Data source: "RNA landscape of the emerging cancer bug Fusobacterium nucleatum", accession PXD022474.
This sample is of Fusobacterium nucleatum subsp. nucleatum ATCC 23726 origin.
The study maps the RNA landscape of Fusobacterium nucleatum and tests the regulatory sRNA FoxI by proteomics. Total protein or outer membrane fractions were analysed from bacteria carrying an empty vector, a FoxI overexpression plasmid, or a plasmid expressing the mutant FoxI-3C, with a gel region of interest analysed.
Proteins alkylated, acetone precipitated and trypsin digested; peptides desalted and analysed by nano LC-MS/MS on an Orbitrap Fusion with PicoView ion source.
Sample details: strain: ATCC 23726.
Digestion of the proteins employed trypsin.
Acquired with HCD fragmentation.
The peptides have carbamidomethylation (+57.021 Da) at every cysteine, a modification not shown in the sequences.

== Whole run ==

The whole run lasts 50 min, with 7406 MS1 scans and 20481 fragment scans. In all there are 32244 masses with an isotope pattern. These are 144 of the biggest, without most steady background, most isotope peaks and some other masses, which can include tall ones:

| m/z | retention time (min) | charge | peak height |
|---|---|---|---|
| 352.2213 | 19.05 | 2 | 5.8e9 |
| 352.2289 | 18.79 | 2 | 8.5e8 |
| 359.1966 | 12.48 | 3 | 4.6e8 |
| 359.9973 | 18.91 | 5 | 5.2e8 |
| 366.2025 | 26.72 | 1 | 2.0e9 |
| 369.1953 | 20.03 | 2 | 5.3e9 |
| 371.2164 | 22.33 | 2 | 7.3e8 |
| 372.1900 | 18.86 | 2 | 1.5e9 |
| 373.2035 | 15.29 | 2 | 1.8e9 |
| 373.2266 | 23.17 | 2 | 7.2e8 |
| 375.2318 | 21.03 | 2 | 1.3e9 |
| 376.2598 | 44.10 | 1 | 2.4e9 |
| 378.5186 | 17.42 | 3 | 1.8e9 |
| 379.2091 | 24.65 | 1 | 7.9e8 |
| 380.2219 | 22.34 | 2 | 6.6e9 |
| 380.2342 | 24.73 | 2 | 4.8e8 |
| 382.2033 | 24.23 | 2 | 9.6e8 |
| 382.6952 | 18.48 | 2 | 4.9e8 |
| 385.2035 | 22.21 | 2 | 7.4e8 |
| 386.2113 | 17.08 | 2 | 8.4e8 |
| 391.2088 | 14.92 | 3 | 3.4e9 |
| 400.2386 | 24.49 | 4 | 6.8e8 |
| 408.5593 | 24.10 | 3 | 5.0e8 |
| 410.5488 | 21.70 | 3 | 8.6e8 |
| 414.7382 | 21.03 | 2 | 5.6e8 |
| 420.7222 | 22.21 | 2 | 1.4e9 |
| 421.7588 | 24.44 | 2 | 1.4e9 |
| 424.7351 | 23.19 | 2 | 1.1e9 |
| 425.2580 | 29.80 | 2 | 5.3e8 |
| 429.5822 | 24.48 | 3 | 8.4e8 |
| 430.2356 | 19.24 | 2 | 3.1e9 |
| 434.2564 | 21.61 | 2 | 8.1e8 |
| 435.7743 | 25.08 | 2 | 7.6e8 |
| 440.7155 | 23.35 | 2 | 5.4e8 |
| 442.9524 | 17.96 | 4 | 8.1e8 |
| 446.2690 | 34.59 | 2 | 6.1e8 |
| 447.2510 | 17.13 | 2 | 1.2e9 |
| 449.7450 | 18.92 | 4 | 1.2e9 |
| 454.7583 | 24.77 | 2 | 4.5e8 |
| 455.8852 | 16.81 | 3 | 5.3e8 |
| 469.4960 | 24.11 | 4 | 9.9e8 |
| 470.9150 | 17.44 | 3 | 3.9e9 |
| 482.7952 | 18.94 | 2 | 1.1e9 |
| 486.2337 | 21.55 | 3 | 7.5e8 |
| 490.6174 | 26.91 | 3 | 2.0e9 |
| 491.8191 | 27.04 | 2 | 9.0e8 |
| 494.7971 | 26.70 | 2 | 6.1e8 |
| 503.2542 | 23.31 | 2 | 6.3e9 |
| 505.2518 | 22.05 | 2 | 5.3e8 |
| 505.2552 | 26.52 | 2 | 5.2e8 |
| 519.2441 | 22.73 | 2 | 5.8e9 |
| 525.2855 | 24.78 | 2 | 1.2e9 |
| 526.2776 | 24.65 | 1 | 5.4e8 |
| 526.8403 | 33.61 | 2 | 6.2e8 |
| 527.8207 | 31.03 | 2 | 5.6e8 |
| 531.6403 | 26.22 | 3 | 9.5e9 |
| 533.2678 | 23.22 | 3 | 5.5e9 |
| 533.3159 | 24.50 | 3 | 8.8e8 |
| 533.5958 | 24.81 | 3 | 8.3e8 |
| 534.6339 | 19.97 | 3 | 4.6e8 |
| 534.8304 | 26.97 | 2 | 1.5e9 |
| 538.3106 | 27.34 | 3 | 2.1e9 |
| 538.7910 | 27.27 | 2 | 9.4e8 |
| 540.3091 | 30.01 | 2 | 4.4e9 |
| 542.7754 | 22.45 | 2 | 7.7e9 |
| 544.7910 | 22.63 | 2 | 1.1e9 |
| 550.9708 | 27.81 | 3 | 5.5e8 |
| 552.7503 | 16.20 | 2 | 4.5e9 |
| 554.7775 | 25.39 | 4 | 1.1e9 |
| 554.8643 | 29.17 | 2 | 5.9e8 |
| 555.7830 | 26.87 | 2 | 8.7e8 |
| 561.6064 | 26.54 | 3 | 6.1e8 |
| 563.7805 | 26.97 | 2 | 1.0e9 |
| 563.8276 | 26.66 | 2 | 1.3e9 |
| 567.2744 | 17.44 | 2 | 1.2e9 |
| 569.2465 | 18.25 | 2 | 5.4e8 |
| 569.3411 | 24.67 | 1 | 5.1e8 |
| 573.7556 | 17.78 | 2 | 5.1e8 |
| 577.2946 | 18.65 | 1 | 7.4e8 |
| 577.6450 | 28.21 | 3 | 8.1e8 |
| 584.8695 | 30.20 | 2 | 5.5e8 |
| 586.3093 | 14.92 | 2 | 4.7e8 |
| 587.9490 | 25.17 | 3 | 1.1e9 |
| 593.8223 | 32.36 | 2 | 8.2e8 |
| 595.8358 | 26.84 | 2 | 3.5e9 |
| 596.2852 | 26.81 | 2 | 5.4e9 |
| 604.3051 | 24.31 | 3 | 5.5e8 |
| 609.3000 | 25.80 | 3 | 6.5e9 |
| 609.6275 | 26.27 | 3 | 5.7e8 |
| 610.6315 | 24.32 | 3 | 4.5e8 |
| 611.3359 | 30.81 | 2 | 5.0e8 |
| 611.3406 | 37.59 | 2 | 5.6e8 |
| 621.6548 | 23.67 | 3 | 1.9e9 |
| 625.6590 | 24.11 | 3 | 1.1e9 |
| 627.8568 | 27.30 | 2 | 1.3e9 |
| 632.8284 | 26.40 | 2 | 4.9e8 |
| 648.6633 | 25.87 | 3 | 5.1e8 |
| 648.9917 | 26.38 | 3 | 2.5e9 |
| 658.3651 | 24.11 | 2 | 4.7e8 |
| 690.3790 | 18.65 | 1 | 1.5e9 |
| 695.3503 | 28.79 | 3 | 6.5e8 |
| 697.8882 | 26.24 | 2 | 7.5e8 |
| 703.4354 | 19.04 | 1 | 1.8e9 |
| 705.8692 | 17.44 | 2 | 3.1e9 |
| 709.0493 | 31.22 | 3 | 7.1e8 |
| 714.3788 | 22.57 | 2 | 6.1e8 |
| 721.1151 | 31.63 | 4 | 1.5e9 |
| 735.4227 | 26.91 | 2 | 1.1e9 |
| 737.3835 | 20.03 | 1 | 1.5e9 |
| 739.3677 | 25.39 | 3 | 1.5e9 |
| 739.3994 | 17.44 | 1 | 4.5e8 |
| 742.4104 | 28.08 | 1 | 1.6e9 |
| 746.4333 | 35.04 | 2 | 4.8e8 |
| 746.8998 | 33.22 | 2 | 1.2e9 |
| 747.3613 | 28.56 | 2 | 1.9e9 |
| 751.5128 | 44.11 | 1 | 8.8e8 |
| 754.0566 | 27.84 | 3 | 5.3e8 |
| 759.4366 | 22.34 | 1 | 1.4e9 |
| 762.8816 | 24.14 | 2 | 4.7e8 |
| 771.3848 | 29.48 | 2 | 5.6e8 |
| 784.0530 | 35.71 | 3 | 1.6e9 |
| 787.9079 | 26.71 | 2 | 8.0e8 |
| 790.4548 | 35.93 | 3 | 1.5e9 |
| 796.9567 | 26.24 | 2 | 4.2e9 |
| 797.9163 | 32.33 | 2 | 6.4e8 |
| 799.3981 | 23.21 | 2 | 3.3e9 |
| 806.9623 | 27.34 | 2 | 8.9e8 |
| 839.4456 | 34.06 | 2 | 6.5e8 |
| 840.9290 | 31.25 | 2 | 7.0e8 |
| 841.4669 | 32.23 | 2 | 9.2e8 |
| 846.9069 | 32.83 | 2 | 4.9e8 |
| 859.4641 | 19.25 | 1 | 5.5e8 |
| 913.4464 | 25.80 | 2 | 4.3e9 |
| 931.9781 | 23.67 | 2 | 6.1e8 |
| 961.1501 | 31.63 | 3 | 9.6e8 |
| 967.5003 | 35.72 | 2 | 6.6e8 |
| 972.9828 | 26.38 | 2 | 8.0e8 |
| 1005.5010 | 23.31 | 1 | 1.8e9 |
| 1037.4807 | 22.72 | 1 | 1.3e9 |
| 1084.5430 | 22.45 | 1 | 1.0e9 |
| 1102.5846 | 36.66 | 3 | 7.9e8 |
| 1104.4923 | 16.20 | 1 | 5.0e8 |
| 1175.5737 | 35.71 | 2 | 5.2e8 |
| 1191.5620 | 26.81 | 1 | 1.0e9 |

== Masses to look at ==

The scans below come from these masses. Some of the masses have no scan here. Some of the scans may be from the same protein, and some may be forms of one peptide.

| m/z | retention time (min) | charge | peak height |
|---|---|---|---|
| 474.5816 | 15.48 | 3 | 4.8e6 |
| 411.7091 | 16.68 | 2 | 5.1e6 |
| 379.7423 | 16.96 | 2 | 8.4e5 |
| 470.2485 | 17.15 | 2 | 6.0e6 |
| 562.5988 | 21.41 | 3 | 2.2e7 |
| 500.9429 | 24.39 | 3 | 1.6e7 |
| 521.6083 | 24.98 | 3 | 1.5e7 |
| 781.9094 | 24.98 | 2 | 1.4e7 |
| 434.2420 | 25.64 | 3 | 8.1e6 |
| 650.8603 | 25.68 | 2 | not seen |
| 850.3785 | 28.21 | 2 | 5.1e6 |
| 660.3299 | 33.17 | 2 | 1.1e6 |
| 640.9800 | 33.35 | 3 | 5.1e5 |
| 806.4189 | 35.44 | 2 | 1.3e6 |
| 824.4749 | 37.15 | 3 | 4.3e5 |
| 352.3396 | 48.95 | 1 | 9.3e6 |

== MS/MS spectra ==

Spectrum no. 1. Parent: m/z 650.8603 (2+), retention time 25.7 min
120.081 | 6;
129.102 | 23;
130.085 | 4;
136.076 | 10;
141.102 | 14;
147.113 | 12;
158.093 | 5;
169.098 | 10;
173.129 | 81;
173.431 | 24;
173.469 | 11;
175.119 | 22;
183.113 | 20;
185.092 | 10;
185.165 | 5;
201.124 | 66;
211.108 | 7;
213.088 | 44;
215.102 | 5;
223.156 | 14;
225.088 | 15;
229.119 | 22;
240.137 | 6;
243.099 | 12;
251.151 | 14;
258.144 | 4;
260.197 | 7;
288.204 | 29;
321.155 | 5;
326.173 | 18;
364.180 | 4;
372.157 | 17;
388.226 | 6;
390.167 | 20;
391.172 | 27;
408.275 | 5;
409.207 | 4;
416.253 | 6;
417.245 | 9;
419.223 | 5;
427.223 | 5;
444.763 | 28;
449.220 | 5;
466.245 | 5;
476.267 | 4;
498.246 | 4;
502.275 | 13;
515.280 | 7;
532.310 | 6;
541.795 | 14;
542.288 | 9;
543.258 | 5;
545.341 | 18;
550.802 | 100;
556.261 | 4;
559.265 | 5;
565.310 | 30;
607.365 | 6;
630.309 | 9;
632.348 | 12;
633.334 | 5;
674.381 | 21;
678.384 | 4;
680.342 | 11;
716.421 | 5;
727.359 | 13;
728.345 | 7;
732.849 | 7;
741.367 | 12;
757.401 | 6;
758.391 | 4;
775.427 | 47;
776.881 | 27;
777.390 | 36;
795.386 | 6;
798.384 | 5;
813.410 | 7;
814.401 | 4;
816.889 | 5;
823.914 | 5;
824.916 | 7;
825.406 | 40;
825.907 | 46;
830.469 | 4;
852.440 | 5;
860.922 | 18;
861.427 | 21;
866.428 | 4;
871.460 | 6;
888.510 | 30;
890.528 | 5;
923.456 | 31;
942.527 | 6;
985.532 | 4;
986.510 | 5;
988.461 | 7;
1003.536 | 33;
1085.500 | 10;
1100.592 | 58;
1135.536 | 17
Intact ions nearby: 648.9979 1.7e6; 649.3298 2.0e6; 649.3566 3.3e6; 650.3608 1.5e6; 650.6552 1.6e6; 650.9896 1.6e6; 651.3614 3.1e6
Sequence: SLPDLTEKELR
How sure: 0.99
Also possible: nothing close
Annotated peaks: [(158.093, "y1-NH3"), (173.129, "a2"), (175.119, "y1"), (183.113, "b2-H2O"), (185.092, "internal-PD-CO"), (201.124, "b2"), (213.088, "internal-PD"), (229.119, "internal-DL"), (258.144, "internal-EK"), (288.204, "y2"), (326.173, "internal-LPD"), (388.226, "y6^2+"), (417.245, "y3"), (444.763, "y7^2+"), (498.246, "b9-H2O^2+"), (502.275, "y8^2+"), (541.795, "y9-H2O^2+"), (542.288, "y9-NH3^2+"), (545.341, "y4"), (550.802, "y9^2+"), (556.261, "internal-PDLTE"), (674.381, "y5"), (758.391, "y6-NH3"), (775.427, "y6"), (888.510, "y7"), (985.532, "y8-H2O"), (986.510, "y8-NH3"), (1003.536, "y8"), (1100.592, "y9")]

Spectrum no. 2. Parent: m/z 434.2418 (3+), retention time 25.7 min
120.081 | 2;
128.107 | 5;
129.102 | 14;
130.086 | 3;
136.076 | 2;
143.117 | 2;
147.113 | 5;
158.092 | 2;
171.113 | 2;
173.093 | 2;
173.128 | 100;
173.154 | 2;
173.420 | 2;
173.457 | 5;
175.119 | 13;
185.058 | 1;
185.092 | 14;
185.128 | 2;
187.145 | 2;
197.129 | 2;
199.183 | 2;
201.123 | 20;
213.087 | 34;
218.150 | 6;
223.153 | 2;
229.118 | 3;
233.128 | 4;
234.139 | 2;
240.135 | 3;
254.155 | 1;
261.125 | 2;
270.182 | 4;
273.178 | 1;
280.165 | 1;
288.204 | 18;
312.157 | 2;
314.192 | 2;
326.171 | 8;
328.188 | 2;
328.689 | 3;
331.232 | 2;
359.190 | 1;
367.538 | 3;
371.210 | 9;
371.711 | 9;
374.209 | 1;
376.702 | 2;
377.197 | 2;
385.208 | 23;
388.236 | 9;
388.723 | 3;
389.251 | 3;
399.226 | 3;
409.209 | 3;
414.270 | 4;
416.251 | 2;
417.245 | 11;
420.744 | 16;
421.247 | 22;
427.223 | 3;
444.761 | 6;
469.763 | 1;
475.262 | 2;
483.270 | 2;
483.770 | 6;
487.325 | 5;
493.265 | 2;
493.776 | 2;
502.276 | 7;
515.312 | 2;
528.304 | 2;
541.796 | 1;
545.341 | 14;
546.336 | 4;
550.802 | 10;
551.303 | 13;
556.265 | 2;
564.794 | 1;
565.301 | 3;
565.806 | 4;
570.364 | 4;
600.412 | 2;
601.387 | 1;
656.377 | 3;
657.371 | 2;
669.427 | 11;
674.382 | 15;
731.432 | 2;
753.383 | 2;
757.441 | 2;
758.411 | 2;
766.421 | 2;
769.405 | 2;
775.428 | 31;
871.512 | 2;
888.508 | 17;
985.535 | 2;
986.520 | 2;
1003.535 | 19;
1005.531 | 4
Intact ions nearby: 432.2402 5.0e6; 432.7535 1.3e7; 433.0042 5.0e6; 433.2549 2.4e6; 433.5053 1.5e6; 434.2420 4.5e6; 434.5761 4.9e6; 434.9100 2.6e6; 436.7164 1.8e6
Same neutral mass as scan 1, at another charge and at about the same time. Recurring here: that scan's y4, y5, y6, y7, y7^2+, y8, y8^2+ and y9^2+.
Sequence: SLPDLTEKELR
How sure: 0.99
Also possible: nothing close
Annotated peaks: [(158.092, "y1-NH3"), (173.128, "a2"), (175.119, "y1"), (185.092, "internal-PD-CO"), (201.123, "b2"), (213.087, "internal-PD"), (229.118, "internal-DL"), (270.182, "a3"), (273.178, "y4^2+"), (280.165, "b3-H2O"), (288.204, "y2"), (326.171, "internal-LPD"), (328.689, "y5-H2O^2+"), (359.190, "internal-TEK"), (367.538, "y9^3+"), (417.245, "y3"), (444.761, "y7^2+"), (493.265, "y8-H2O^2+"), (502.276, "y8^2+"), (541.796, "y9-H2O^2+"), (545.341, "y4"), (550.802, "y9^2+"), (551.303, "y9^2+ isotope"), (556.265, "internal-PDLTE"), (656.377, "y5-H2O"), (674.382, "y5"), (758.411, "y6-NH3"), (775.428, "y6"), (888.508, "y7"), (985.535, "y8-H2O"), (986.520, "y8-NH3"), (1003.535, "y8")]

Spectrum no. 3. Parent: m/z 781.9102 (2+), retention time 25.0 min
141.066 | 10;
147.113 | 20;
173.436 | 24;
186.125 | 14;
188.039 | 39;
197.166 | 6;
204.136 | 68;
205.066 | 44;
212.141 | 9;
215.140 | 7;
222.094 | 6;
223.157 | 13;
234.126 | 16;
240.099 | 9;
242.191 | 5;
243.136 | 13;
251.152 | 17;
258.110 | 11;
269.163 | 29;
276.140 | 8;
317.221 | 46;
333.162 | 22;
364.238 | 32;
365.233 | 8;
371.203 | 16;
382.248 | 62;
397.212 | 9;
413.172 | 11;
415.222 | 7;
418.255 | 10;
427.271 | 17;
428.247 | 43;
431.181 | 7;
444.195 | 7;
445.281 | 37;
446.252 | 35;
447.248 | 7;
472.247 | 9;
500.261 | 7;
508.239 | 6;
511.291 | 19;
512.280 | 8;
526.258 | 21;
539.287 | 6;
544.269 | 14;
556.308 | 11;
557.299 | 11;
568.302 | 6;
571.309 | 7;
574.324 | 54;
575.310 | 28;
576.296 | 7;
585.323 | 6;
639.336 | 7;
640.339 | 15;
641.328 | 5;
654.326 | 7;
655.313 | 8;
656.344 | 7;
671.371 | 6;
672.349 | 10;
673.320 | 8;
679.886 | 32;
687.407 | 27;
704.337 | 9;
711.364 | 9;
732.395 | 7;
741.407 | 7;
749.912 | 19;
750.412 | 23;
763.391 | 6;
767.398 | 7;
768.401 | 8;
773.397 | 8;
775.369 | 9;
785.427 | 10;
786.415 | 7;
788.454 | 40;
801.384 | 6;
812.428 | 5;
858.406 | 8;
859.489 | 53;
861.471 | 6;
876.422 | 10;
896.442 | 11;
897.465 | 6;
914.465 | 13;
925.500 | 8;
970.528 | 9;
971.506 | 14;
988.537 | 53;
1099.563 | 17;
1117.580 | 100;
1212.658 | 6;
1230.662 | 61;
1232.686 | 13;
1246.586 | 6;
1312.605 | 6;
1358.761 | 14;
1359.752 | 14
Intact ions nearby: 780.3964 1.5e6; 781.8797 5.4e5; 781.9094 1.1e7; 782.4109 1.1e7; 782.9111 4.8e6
Sequence: GM[Oxidation]KLEEATIEQLGK
How sure: 0.99
Also possible: nothing close
Annotated peaks: [(141.066, "b2-CH4SO"), (147.113, "y1"), (186.125, "y2-H2O"), (204.136, "y2"), (205.066, "b2"), (215.140, "internal-TI"), (240.099, "internal-EQ-H2O"), (243.136, "internal-LE"), (258.110, "internal-EQ"), (269.163, "b3-CH4SO"), (276.140, "internal-M[Oxidation]K"), (317.221, "y3"), (333.162, "b3"), (382.248, "b4-CH4SO"), (415.222, "internal-EATI"), (427.271, "y4-H2O"), (428.247, "y4-NH3"), (431.181, "internal-EEAT"), (445.281, "y4"), (446.252, "b4"), (511.291, "b5-CH4SO"), (556.308, "y5-H2O"), (557.299, "y5-NH3"), (574.324, "y5"), (640.339, "b6-CH4SO"), (671.371, "y12-NH3^2+"), (679.886, "y12^2+"), (687.407, "y6"), (704.337, "b6"), (749.912, "precursor-CH4SO^2+"), (750.412, "precursor-CH4SO^2+ isotope"), (773.397, "precursor-NH3^2+"), (775.369, "b7"), (788.454, "y7"), (858.406, "b8-H2O"), (859.489, "y8"), (876.422, "b8"), (925.500, "b9-CH4SO"), (970.528, "y9-H2O"), (971.506, "y9-NH3"), (988.537, "y9"), (1099.563, "y10-H2O"), (1117.580, "y10"), (1212.658, "y11-H2O"), (1230.662, "y11"), (1246.586, "b11"), (1358.761, "y12"), (1359.752, "y12 isotope")]

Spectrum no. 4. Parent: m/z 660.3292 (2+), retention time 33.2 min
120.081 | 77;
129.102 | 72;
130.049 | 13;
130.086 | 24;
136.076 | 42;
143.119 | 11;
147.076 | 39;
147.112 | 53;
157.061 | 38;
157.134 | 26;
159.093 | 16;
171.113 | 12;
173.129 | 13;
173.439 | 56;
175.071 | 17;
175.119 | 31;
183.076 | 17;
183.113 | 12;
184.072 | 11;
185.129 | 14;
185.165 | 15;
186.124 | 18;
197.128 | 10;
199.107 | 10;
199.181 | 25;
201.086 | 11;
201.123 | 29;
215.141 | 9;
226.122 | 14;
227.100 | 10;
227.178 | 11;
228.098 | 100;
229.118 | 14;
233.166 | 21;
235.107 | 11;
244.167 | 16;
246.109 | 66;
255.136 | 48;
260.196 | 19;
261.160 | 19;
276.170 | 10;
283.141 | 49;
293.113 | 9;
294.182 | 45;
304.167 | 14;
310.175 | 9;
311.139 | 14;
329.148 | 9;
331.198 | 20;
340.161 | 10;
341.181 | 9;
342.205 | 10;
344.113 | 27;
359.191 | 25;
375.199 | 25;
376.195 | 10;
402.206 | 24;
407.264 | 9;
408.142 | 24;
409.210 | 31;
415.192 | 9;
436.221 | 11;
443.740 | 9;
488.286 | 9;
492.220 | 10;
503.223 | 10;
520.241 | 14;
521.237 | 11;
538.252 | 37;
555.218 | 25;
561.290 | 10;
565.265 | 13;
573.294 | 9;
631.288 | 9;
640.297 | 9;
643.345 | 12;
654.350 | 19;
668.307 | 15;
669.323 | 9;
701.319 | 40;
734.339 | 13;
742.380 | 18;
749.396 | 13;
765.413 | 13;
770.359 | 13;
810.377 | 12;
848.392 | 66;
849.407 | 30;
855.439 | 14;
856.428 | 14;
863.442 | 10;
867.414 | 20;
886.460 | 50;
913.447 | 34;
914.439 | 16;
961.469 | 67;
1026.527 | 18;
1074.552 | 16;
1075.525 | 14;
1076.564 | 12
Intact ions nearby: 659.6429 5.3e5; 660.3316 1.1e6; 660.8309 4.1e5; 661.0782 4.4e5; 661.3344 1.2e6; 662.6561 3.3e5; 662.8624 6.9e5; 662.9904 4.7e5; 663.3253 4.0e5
Sequence: SSAILFYEDFK
How sure: 0.99
Also possible: nothing close
Annotated peaks: [(120.081, "immonium F"), (129.102, "y1-H2O"), (130.086, "y1-NH3"), (136.076, "immonium Y"), (147.076, "a2"), (147.112, "y1"), (157.061, "b2-H2O"), (175.071, "b2"), (228.098, "b3-H2O"), (246.109, "b3"), (276.170, "y2-H2O"), (294.182, "y2"), (331.198, "a4"), (341.181, "b4-H2O"), (359.191, "b4"), (408.142, "internal-YED"), (409.210, "y3"), (520.241, "y4-H2O"), (538.252, "y4"), (573.294, "y9^2+"), (701.319, "y5"), (848.392, "y6"), (961.469, "y7"), (1074.552, "y8")]

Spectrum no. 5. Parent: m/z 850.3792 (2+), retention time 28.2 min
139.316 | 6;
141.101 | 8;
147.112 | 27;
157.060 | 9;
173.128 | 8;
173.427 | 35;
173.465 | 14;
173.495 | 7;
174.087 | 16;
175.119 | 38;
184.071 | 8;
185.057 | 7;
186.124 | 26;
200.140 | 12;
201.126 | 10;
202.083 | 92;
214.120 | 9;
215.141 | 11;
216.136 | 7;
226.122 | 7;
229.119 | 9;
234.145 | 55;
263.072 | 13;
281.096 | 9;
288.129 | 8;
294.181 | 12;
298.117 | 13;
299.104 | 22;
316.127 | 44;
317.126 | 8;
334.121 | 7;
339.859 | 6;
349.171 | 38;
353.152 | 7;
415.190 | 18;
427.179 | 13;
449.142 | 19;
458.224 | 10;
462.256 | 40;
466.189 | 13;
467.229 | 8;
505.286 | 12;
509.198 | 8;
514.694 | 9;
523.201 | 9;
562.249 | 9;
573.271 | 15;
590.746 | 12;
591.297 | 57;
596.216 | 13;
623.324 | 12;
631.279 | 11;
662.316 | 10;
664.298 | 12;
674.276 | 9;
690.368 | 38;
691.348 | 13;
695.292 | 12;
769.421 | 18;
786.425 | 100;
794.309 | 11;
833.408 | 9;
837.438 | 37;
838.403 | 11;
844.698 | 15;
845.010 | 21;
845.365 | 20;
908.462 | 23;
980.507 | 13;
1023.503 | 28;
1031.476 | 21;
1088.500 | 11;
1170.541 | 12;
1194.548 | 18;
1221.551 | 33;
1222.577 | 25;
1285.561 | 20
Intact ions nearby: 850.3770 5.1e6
Sequence: NSNVDM[Oxidation]DAFVELDSK
How sure: 0.99
Also possible: nothing close
Annotated peaks: [(147.112, "y1"), (174.087, "a2"), (184.071, "b2-H2O"), (185.057, "b2-NH3"), (186.124, "internal-NV-CO"), (202.083, "b2"), (214.120, "internal-NV"), (216.136, "y2-H2O"), (229.119, "internal-VE"), (234.145, "y2"), (263.072, "internal-DM[Oxidation]"), (288.129, "a3"), (298.117, "b3-H2O"), (299.104, "b3-NH3"), (316.127, "b3"), (349.171, "y3"), (415.190, "b4"), (462.256, "y4"), (591.297, "y5"), (690.368, "y6"), (837.438, "y7"), (908.462, "y8"), (1023.503, "y9"), (1170.541, "y10"), (1285.561, "y11")]

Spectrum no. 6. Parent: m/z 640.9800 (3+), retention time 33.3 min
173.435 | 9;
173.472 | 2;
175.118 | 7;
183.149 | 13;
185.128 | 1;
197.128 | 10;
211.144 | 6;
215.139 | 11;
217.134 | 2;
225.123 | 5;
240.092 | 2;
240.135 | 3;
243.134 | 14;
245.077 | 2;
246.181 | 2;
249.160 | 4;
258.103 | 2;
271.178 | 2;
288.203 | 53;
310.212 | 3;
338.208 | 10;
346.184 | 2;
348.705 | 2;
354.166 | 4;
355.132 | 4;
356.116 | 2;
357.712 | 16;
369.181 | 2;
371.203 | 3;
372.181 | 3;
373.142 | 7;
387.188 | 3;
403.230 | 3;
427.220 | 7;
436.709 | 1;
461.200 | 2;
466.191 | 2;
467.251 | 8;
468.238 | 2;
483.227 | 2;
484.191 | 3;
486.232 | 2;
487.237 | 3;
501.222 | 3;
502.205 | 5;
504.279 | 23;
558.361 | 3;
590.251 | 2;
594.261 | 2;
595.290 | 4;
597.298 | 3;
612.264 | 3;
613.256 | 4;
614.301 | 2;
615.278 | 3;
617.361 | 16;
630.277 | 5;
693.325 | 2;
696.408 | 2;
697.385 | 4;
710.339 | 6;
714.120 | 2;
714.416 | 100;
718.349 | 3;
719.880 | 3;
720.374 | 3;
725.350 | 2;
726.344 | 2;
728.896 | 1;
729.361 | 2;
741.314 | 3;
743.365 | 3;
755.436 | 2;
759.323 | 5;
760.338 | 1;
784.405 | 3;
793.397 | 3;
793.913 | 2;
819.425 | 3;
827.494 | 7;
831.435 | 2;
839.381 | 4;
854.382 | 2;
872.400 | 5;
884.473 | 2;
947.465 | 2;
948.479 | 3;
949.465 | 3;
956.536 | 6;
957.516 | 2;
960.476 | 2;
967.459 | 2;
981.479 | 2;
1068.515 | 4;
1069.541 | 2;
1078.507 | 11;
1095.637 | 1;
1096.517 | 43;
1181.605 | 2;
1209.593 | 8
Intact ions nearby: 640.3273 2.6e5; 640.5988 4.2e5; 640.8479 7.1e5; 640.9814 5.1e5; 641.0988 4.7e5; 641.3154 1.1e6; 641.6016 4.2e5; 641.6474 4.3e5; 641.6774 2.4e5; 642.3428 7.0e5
Sequence: EIELEDPFENM[Oxidation]GAALVK
How sure: 0.90
Also possible: nothing close
Annotated peaks: [(215.139, "a2"), (225.123, "b2-H2O"), (243.134, "b2"), (246.181, "y2"), (354.166, "b3-H2O"), (372.181, "b3"), (467.251, "b4-H2O"), (558.361, "y6"), (614.301, "b5"), (755.436, "y8-CH4SO"), (948.479, "y9")]

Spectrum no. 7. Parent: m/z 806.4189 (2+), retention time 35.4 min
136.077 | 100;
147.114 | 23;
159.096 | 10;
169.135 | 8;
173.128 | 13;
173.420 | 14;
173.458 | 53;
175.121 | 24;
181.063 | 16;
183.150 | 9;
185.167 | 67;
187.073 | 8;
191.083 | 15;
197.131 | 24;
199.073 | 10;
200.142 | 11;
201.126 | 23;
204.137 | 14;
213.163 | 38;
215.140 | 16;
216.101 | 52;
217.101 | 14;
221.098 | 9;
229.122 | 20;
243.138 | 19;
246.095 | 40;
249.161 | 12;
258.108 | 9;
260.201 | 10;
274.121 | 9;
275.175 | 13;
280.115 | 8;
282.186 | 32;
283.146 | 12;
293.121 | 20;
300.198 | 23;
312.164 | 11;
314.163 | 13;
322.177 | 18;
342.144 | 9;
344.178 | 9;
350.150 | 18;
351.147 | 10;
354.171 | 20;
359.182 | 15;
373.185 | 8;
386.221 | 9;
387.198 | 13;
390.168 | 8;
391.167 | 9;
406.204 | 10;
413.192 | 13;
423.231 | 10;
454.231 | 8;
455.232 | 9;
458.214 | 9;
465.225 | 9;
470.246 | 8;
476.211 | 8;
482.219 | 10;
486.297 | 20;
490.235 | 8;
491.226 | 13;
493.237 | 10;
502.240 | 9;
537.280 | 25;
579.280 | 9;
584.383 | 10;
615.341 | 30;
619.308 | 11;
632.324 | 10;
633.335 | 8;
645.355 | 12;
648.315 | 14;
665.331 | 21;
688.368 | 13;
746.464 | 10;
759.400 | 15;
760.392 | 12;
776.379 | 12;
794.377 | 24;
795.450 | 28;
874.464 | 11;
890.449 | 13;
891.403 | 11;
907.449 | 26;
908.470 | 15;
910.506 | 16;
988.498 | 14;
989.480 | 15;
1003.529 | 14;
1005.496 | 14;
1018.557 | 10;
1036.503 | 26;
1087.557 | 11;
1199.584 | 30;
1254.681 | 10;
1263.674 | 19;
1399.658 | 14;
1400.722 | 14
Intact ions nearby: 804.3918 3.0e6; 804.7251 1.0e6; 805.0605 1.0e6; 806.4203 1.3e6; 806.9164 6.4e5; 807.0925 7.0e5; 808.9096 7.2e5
Sequence: LVSLYEIEQNFEK
How sure: 0.99
Also possible: nothing close
Annotated peaks: [(136.077, "immonium Y"), (147.114, "y1"), (185.167, "a2"), (213.163, "b2"), (282.186, "b3-H2O"), (300.198, "b3"), (391.167, "internal-NFE"), (406.204, "y3-NH3"), (423.231, "y3"), (454.231, "y7^2+"), (493.237, "internal-SLYE"), (537.280, "y4"), (648.315, "y10-NH3^2+"), (665.331, "y5"), (776.379, "y6-H2O"), (794.377, "y6"), (890.449, "y7-NH3"), (907.449, "y7"), (1036.503, "y8"), (1199.584, "y9"), (1399.658, "y11")]

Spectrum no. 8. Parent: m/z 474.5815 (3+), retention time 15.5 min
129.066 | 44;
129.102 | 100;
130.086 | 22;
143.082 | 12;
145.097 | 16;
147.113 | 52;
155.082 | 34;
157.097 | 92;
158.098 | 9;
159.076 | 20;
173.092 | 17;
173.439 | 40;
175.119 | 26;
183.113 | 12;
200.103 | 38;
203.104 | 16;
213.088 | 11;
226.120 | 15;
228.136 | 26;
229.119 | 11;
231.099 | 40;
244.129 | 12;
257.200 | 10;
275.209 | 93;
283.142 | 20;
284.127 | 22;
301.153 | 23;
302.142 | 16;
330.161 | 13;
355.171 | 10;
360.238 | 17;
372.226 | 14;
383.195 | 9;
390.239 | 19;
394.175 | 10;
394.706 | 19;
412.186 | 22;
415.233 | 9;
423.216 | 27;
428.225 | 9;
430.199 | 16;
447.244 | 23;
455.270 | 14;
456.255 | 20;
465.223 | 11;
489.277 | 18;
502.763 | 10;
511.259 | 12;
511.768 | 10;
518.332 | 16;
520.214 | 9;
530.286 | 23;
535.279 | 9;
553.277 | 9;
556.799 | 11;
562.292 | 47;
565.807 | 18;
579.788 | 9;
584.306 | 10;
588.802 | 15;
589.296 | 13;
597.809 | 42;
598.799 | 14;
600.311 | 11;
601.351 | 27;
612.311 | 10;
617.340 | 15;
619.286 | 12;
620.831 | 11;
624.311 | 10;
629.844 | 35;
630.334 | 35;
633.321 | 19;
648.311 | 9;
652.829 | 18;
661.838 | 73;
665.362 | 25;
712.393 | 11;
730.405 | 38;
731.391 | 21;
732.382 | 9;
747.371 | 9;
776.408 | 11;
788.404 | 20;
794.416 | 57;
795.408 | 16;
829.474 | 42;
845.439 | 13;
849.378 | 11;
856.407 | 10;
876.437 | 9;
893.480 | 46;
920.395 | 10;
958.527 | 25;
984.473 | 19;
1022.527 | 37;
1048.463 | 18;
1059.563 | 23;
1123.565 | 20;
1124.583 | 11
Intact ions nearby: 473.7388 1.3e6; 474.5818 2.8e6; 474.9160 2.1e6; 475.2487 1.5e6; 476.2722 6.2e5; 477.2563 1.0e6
Sequence: VGAATEVEM[Oxidation]KDKK
How sure: 0.99
Also possible: nothing close
Annotated peaks: [(129.066, "internal-GA"), (129.102, "a2"), (130.086, "y1-NH3"), (143.082, "internal-AA"), (145.097, "internal-AT-CO"), (147.113, "y1"), (155.082, "internal-AT-H2O"), (157.097, "b2"), (173.092, "internal-AT"), (200.103, "internal-GAA"), (203.104, "internal-TE-CO"), (213.088, "internal-TE-H2O"), (228.136, "b3"), (229.119, "internal-EV"), (231.099, "internal-TE"), (244.129, "internal-KD"), (257.200, "y2-H2O"), (275.209, "y2"), (301.153, "internal-GAAT"), (372.226, "y3-H2O"), (390.239, "y3"), (447.244, "y7^2+"), (502.763, "y8-H2O^2+"), (511.259, "b6-H2O"), (511.768, "y8^2+"), (518.332, "y4"), (553.277, "y9-H2O^2+"), (562.292, "y9^2+"), (565.807, "y10-CH4SO^2+"), (588.802, "y10-H2O^2+"), (589.296, "y10-NH3^2+"), (597.809, "y10^2+"), (624.311, "y11-H2O^2+"), (633.321, "y11^2+"), (652.829, "y12-H2O^2+"), (661.838, "y12^2+"), (665.362, "y5"), (776.408, "y6-H2O"), (794.416, "y6"), (876.437, "y7-NH3"), (893.480, "y7"), (958.527, "y8-CH4SO"), (1022.527, "y8"), (1123.565, "y9")]

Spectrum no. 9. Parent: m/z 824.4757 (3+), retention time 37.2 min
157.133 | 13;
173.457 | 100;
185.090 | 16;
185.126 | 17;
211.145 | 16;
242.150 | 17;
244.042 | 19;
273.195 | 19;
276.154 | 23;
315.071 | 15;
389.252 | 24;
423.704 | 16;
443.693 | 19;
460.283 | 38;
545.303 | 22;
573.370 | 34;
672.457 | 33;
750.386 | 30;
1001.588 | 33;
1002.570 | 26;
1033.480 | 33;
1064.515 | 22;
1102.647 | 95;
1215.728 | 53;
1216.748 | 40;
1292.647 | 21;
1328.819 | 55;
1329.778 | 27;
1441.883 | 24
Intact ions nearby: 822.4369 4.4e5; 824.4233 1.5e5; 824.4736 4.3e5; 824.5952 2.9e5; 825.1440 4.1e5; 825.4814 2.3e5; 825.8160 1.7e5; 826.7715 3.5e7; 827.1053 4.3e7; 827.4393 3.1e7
Sequence: AAIQNSTSVASLLLTTEVVIANKK
How sure: 0.90
Also possible: nothing close
Annotated peaks: [(389.252, "y3"), (460.283, "y4"), (573.370, "y5"), (1001.588, "y9"), (1102.647, "y10"), (1215.728, "y11"), (1328.819, "y12"), (1441.883, "y13")]

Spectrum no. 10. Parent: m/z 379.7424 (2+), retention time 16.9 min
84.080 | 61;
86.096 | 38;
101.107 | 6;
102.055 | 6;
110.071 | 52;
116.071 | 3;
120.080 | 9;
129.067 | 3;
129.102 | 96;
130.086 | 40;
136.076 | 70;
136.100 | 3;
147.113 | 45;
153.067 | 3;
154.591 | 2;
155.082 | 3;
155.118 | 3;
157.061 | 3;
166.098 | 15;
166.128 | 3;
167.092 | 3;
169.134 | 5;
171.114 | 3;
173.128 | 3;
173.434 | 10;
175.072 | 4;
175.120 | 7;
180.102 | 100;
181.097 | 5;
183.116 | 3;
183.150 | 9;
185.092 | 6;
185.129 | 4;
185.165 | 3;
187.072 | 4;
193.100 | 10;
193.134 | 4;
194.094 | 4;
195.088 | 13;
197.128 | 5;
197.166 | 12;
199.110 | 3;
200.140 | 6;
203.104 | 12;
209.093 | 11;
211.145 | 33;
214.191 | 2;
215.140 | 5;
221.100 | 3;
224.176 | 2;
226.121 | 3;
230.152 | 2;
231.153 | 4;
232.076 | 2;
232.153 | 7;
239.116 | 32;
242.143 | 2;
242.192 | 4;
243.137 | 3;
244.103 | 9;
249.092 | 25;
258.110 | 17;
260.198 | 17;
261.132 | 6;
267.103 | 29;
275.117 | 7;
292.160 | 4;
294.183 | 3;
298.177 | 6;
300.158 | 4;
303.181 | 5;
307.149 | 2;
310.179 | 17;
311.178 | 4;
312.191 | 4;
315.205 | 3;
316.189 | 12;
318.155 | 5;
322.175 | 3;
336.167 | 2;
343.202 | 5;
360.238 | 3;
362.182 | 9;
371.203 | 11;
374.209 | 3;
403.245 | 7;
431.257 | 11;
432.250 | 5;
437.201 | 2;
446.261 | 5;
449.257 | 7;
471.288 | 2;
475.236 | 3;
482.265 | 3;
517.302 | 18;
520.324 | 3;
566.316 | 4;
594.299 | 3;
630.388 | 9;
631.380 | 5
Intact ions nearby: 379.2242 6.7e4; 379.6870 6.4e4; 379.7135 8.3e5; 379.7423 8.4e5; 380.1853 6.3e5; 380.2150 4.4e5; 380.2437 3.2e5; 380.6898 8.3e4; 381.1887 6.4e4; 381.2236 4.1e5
Sequence: KIAGELK
How sure: 0.75
Also possible: nothing close
Annotated peaks: [(84.080, "immonium K-NH3"), (86.096, "immonium L/I"), (101.107, "a1"), (102.055, "immonium E"), (129.102, "y1-H2O"), (130.086, "y1-NH3"), (147.113, "y1"), (214.191, "a2"), (224.176, "b2-H2O"), (260.198, "y2"), (298.177, "b6-NH3^2+"), (446.261, "y4"), (482.265, "b5-NH3"), (517.302, "y5"), (630.388, "y6")]

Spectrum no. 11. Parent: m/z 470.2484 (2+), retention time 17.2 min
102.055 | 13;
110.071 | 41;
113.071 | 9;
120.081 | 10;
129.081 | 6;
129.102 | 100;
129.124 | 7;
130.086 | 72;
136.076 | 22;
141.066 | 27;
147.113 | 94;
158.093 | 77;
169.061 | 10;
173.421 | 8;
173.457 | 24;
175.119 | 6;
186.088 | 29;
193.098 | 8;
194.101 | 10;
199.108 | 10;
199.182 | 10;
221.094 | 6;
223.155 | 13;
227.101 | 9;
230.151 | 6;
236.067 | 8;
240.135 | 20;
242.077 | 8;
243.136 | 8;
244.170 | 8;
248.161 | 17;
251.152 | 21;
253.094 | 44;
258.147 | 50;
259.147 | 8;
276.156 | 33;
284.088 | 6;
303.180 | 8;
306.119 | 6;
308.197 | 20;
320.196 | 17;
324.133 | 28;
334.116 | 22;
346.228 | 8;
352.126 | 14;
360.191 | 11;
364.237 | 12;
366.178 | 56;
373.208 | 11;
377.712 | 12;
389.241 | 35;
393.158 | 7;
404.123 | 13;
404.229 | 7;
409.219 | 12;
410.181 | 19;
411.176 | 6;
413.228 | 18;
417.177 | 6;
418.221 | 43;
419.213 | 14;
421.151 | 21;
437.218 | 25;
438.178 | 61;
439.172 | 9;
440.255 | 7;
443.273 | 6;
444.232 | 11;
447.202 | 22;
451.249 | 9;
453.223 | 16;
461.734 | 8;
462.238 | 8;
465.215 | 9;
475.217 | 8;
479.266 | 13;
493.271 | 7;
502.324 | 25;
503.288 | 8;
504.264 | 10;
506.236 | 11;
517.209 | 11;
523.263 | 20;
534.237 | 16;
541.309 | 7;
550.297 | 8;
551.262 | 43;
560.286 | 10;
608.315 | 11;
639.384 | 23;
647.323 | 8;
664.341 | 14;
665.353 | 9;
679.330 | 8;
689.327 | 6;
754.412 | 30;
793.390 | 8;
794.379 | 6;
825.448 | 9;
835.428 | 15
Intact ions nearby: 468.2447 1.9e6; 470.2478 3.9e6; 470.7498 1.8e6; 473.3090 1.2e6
Sequence: NADHIIEK
How sure: 0.99
Also possible: nothing close
Annotated peaks: [(102.055, "immonium E"), (110.071, "immonium H"), (129.102, "y1-H2O"), (130.086, "y1-NH3"), (147.113, "y1"), (158.093, "a2"), (169.061, "b2-NH3"), (186.088, "b2"), (223.155, "internal-HI-CO"), (243.136, "internal-IE"), (251.152, "internal-HI"), (253.094, "internal-DH"), (258.147, "y2-H2O"), (276.156, "y2"), (284.088, "b3-NH3"), (320.196, "y5^2+"), (324.133, "internal-ADH"), (364.237, "internal-HII"), (366.178, "internal-DHI"), (377.712, "y6^2+"), (389.241, "y3"), (404.229, "y7-H2O^2+"), (410.181, "a4"), (413.228, "y7^2+"), (421.151, "b4-NH3"), (437.218, "internal-ADHI"), (438.178, "b4"), (461.734, "precursor-NH3^2+"), (462.238, "precursor-NH3^2+ isotope"), (479.266, "internal-DHII"), (502.324, "y4"), (523.263, "a5"), (534.237, "b5-NH3"), (551.262, "b5"), (639.384, "y5"), (647.323, "b6-NH3"), (664.341, "b6"), (754.412, "y6"), (793.390, "b7"), (825.448, "y7")]

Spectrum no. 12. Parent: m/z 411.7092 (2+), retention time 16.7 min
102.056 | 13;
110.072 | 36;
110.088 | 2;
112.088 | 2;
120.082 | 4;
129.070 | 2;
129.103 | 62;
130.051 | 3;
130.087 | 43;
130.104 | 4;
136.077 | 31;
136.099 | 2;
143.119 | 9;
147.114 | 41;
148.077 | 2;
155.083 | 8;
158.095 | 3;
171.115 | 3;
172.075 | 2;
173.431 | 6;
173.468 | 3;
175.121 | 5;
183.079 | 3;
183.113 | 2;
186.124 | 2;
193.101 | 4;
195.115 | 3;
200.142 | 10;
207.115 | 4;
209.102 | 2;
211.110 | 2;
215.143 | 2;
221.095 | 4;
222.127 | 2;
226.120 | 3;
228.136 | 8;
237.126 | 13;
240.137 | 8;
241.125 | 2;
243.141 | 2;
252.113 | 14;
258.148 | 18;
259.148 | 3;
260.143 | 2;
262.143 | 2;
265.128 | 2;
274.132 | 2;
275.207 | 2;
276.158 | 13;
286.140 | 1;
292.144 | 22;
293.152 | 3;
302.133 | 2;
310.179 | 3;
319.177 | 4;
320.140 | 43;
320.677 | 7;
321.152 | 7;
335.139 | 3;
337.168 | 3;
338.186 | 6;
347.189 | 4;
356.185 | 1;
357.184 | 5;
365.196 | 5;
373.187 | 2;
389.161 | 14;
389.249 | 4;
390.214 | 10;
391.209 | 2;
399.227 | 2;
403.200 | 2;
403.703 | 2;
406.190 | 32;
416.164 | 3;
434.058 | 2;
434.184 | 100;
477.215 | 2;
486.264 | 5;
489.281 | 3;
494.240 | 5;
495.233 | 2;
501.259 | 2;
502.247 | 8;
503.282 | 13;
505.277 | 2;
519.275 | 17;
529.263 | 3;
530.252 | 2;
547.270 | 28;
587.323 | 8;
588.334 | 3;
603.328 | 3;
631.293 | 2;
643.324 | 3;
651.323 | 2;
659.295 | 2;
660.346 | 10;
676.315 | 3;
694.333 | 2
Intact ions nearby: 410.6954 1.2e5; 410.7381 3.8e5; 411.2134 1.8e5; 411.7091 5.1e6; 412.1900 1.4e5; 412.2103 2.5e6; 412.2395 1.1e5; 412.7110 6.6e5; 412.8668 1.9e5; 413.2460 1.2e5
Sequence: [Gln->pyro-Glu]-QAHNLEK
How sure: 0.95
Also possible: nothing close
Annotated peaks: [(102.056, "immonium E"), (110.072, "immonium H"), (129.103, "y1-H2O"), (130.087, "y1-NH3"), (147.114, "y1"), (155.083, "a2"), (183.079, "b2"), (200.142, "internal-NL-CO"), (228.136, "internal-NL"), (243.141, "y4-H2O^2+"), (252.113, "internal-HN"), (258.148, "y2-H2O"), (265.128, "b5-H2O^2+"), (276.158, "y2"), (292.144, "a3"), (302.133, "b3-H2O"), (320.140, "b3"), (320.677, "y5^2+"), (347.189, "y6-H2O^2+"), (365.196, "internal-HNL"), (389.249, "y3"), (403.200, "precursor-NH3^2+"), (403.703, "precursor-NH3^2+ isotope"), (406.190, "a4"), (434.184, "b4"), (486.264, "y4-NH3"), (494.240, "internal-HNLE"), (503.282, "y4"), (519.275, "a5"), (529.263, "b5-H2O"), (547.270, "b5"), (659.295, "b6-NH3"), (676.315, "b6")]
Probable co-eluting peptide: YGNVAGSR (2+), giving y1 175.121, b2 221.095, y3 319.177, b3 335.139, y4 390.214, y5 489.281, y6 603.328, y7 660.346

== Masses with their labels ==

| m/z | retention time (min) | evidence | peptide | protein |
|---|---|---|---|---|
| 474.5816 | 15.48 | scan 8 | VGAATEVEM[Oxidation]KDKK | groEL |
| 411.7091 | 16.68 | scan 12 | [Gln->pyro-Glu]-QAHNLEK | Putative phage tail component domain protein (D5RDQ1) |
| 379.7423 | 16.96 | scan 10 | KIAGELK (uncertain) | murA, if the peptide is right |
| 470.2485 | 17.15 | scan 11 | NADHIIEK | serS |
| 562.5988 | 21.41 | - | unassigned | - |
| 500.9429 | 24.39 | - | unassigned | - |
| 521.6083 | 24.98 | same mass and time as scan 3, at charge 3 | GM[Oxidation]KLEEATIEQLGK | groEL |
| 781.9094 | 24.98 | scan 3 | GM[Oxidation]KLEEATIEQLGK | groEL |
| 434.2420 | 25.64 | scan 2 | SLPDLTEKELR | Putative phage tail component domain protein (D5RDQ1) |
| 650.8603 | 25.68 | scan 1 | SLPDLTEKELR | Putative phage tail component domain protein (D5RDQ1) |
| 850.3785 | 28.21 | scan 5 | NSNVDM[Oxidation]DAFVELDSK | serS |
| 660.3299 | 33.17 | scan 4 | SSAILFYEDFK | Bacterial transcriptional activator domain-containing protein (D5RAQ5) |
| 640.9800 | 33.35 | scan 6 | EIELEDPFENM[Oxidation]GAALVK | groEL |
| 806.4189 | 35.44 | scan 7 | LVSLYEIEQNFEK | Bacterial transcriptional activator domain-containing protein (D5RAQ5) |
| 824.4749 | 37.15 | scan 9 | AAIQNSTSVASLLLTTEVVIANKK | groEL |
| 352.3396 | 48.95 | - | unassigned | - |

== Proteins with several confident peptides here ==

- Scans 1, 2 and 12: 2 peptides of Putative phage tail component domain protein (HMPREF0397_1336, D5RDQ1). These scans cover residues 344-361 of its 370 residues.
- Scans 3, 6, 8 and 9: 4 peptides of Chaperonin GroEL (groEL, Q8R5X7). These scans cover residues 58-74, 304-317, 379-391 and 499-522 of its 539 residues.
- Scans 4 and 7: 2 peptides of Bacterial transcriptional activator domain-containing protein (HMPREF0397_0290, D5RAQ5). These scans cover residues 166-178 and 211-221 of its 376 residues.
- Scans 5 and 11: 2 peptides of Serine--tRNA ligase (serS, Q8RH11). These scans cover residues 22-36 and 67-74 of its 421 residues.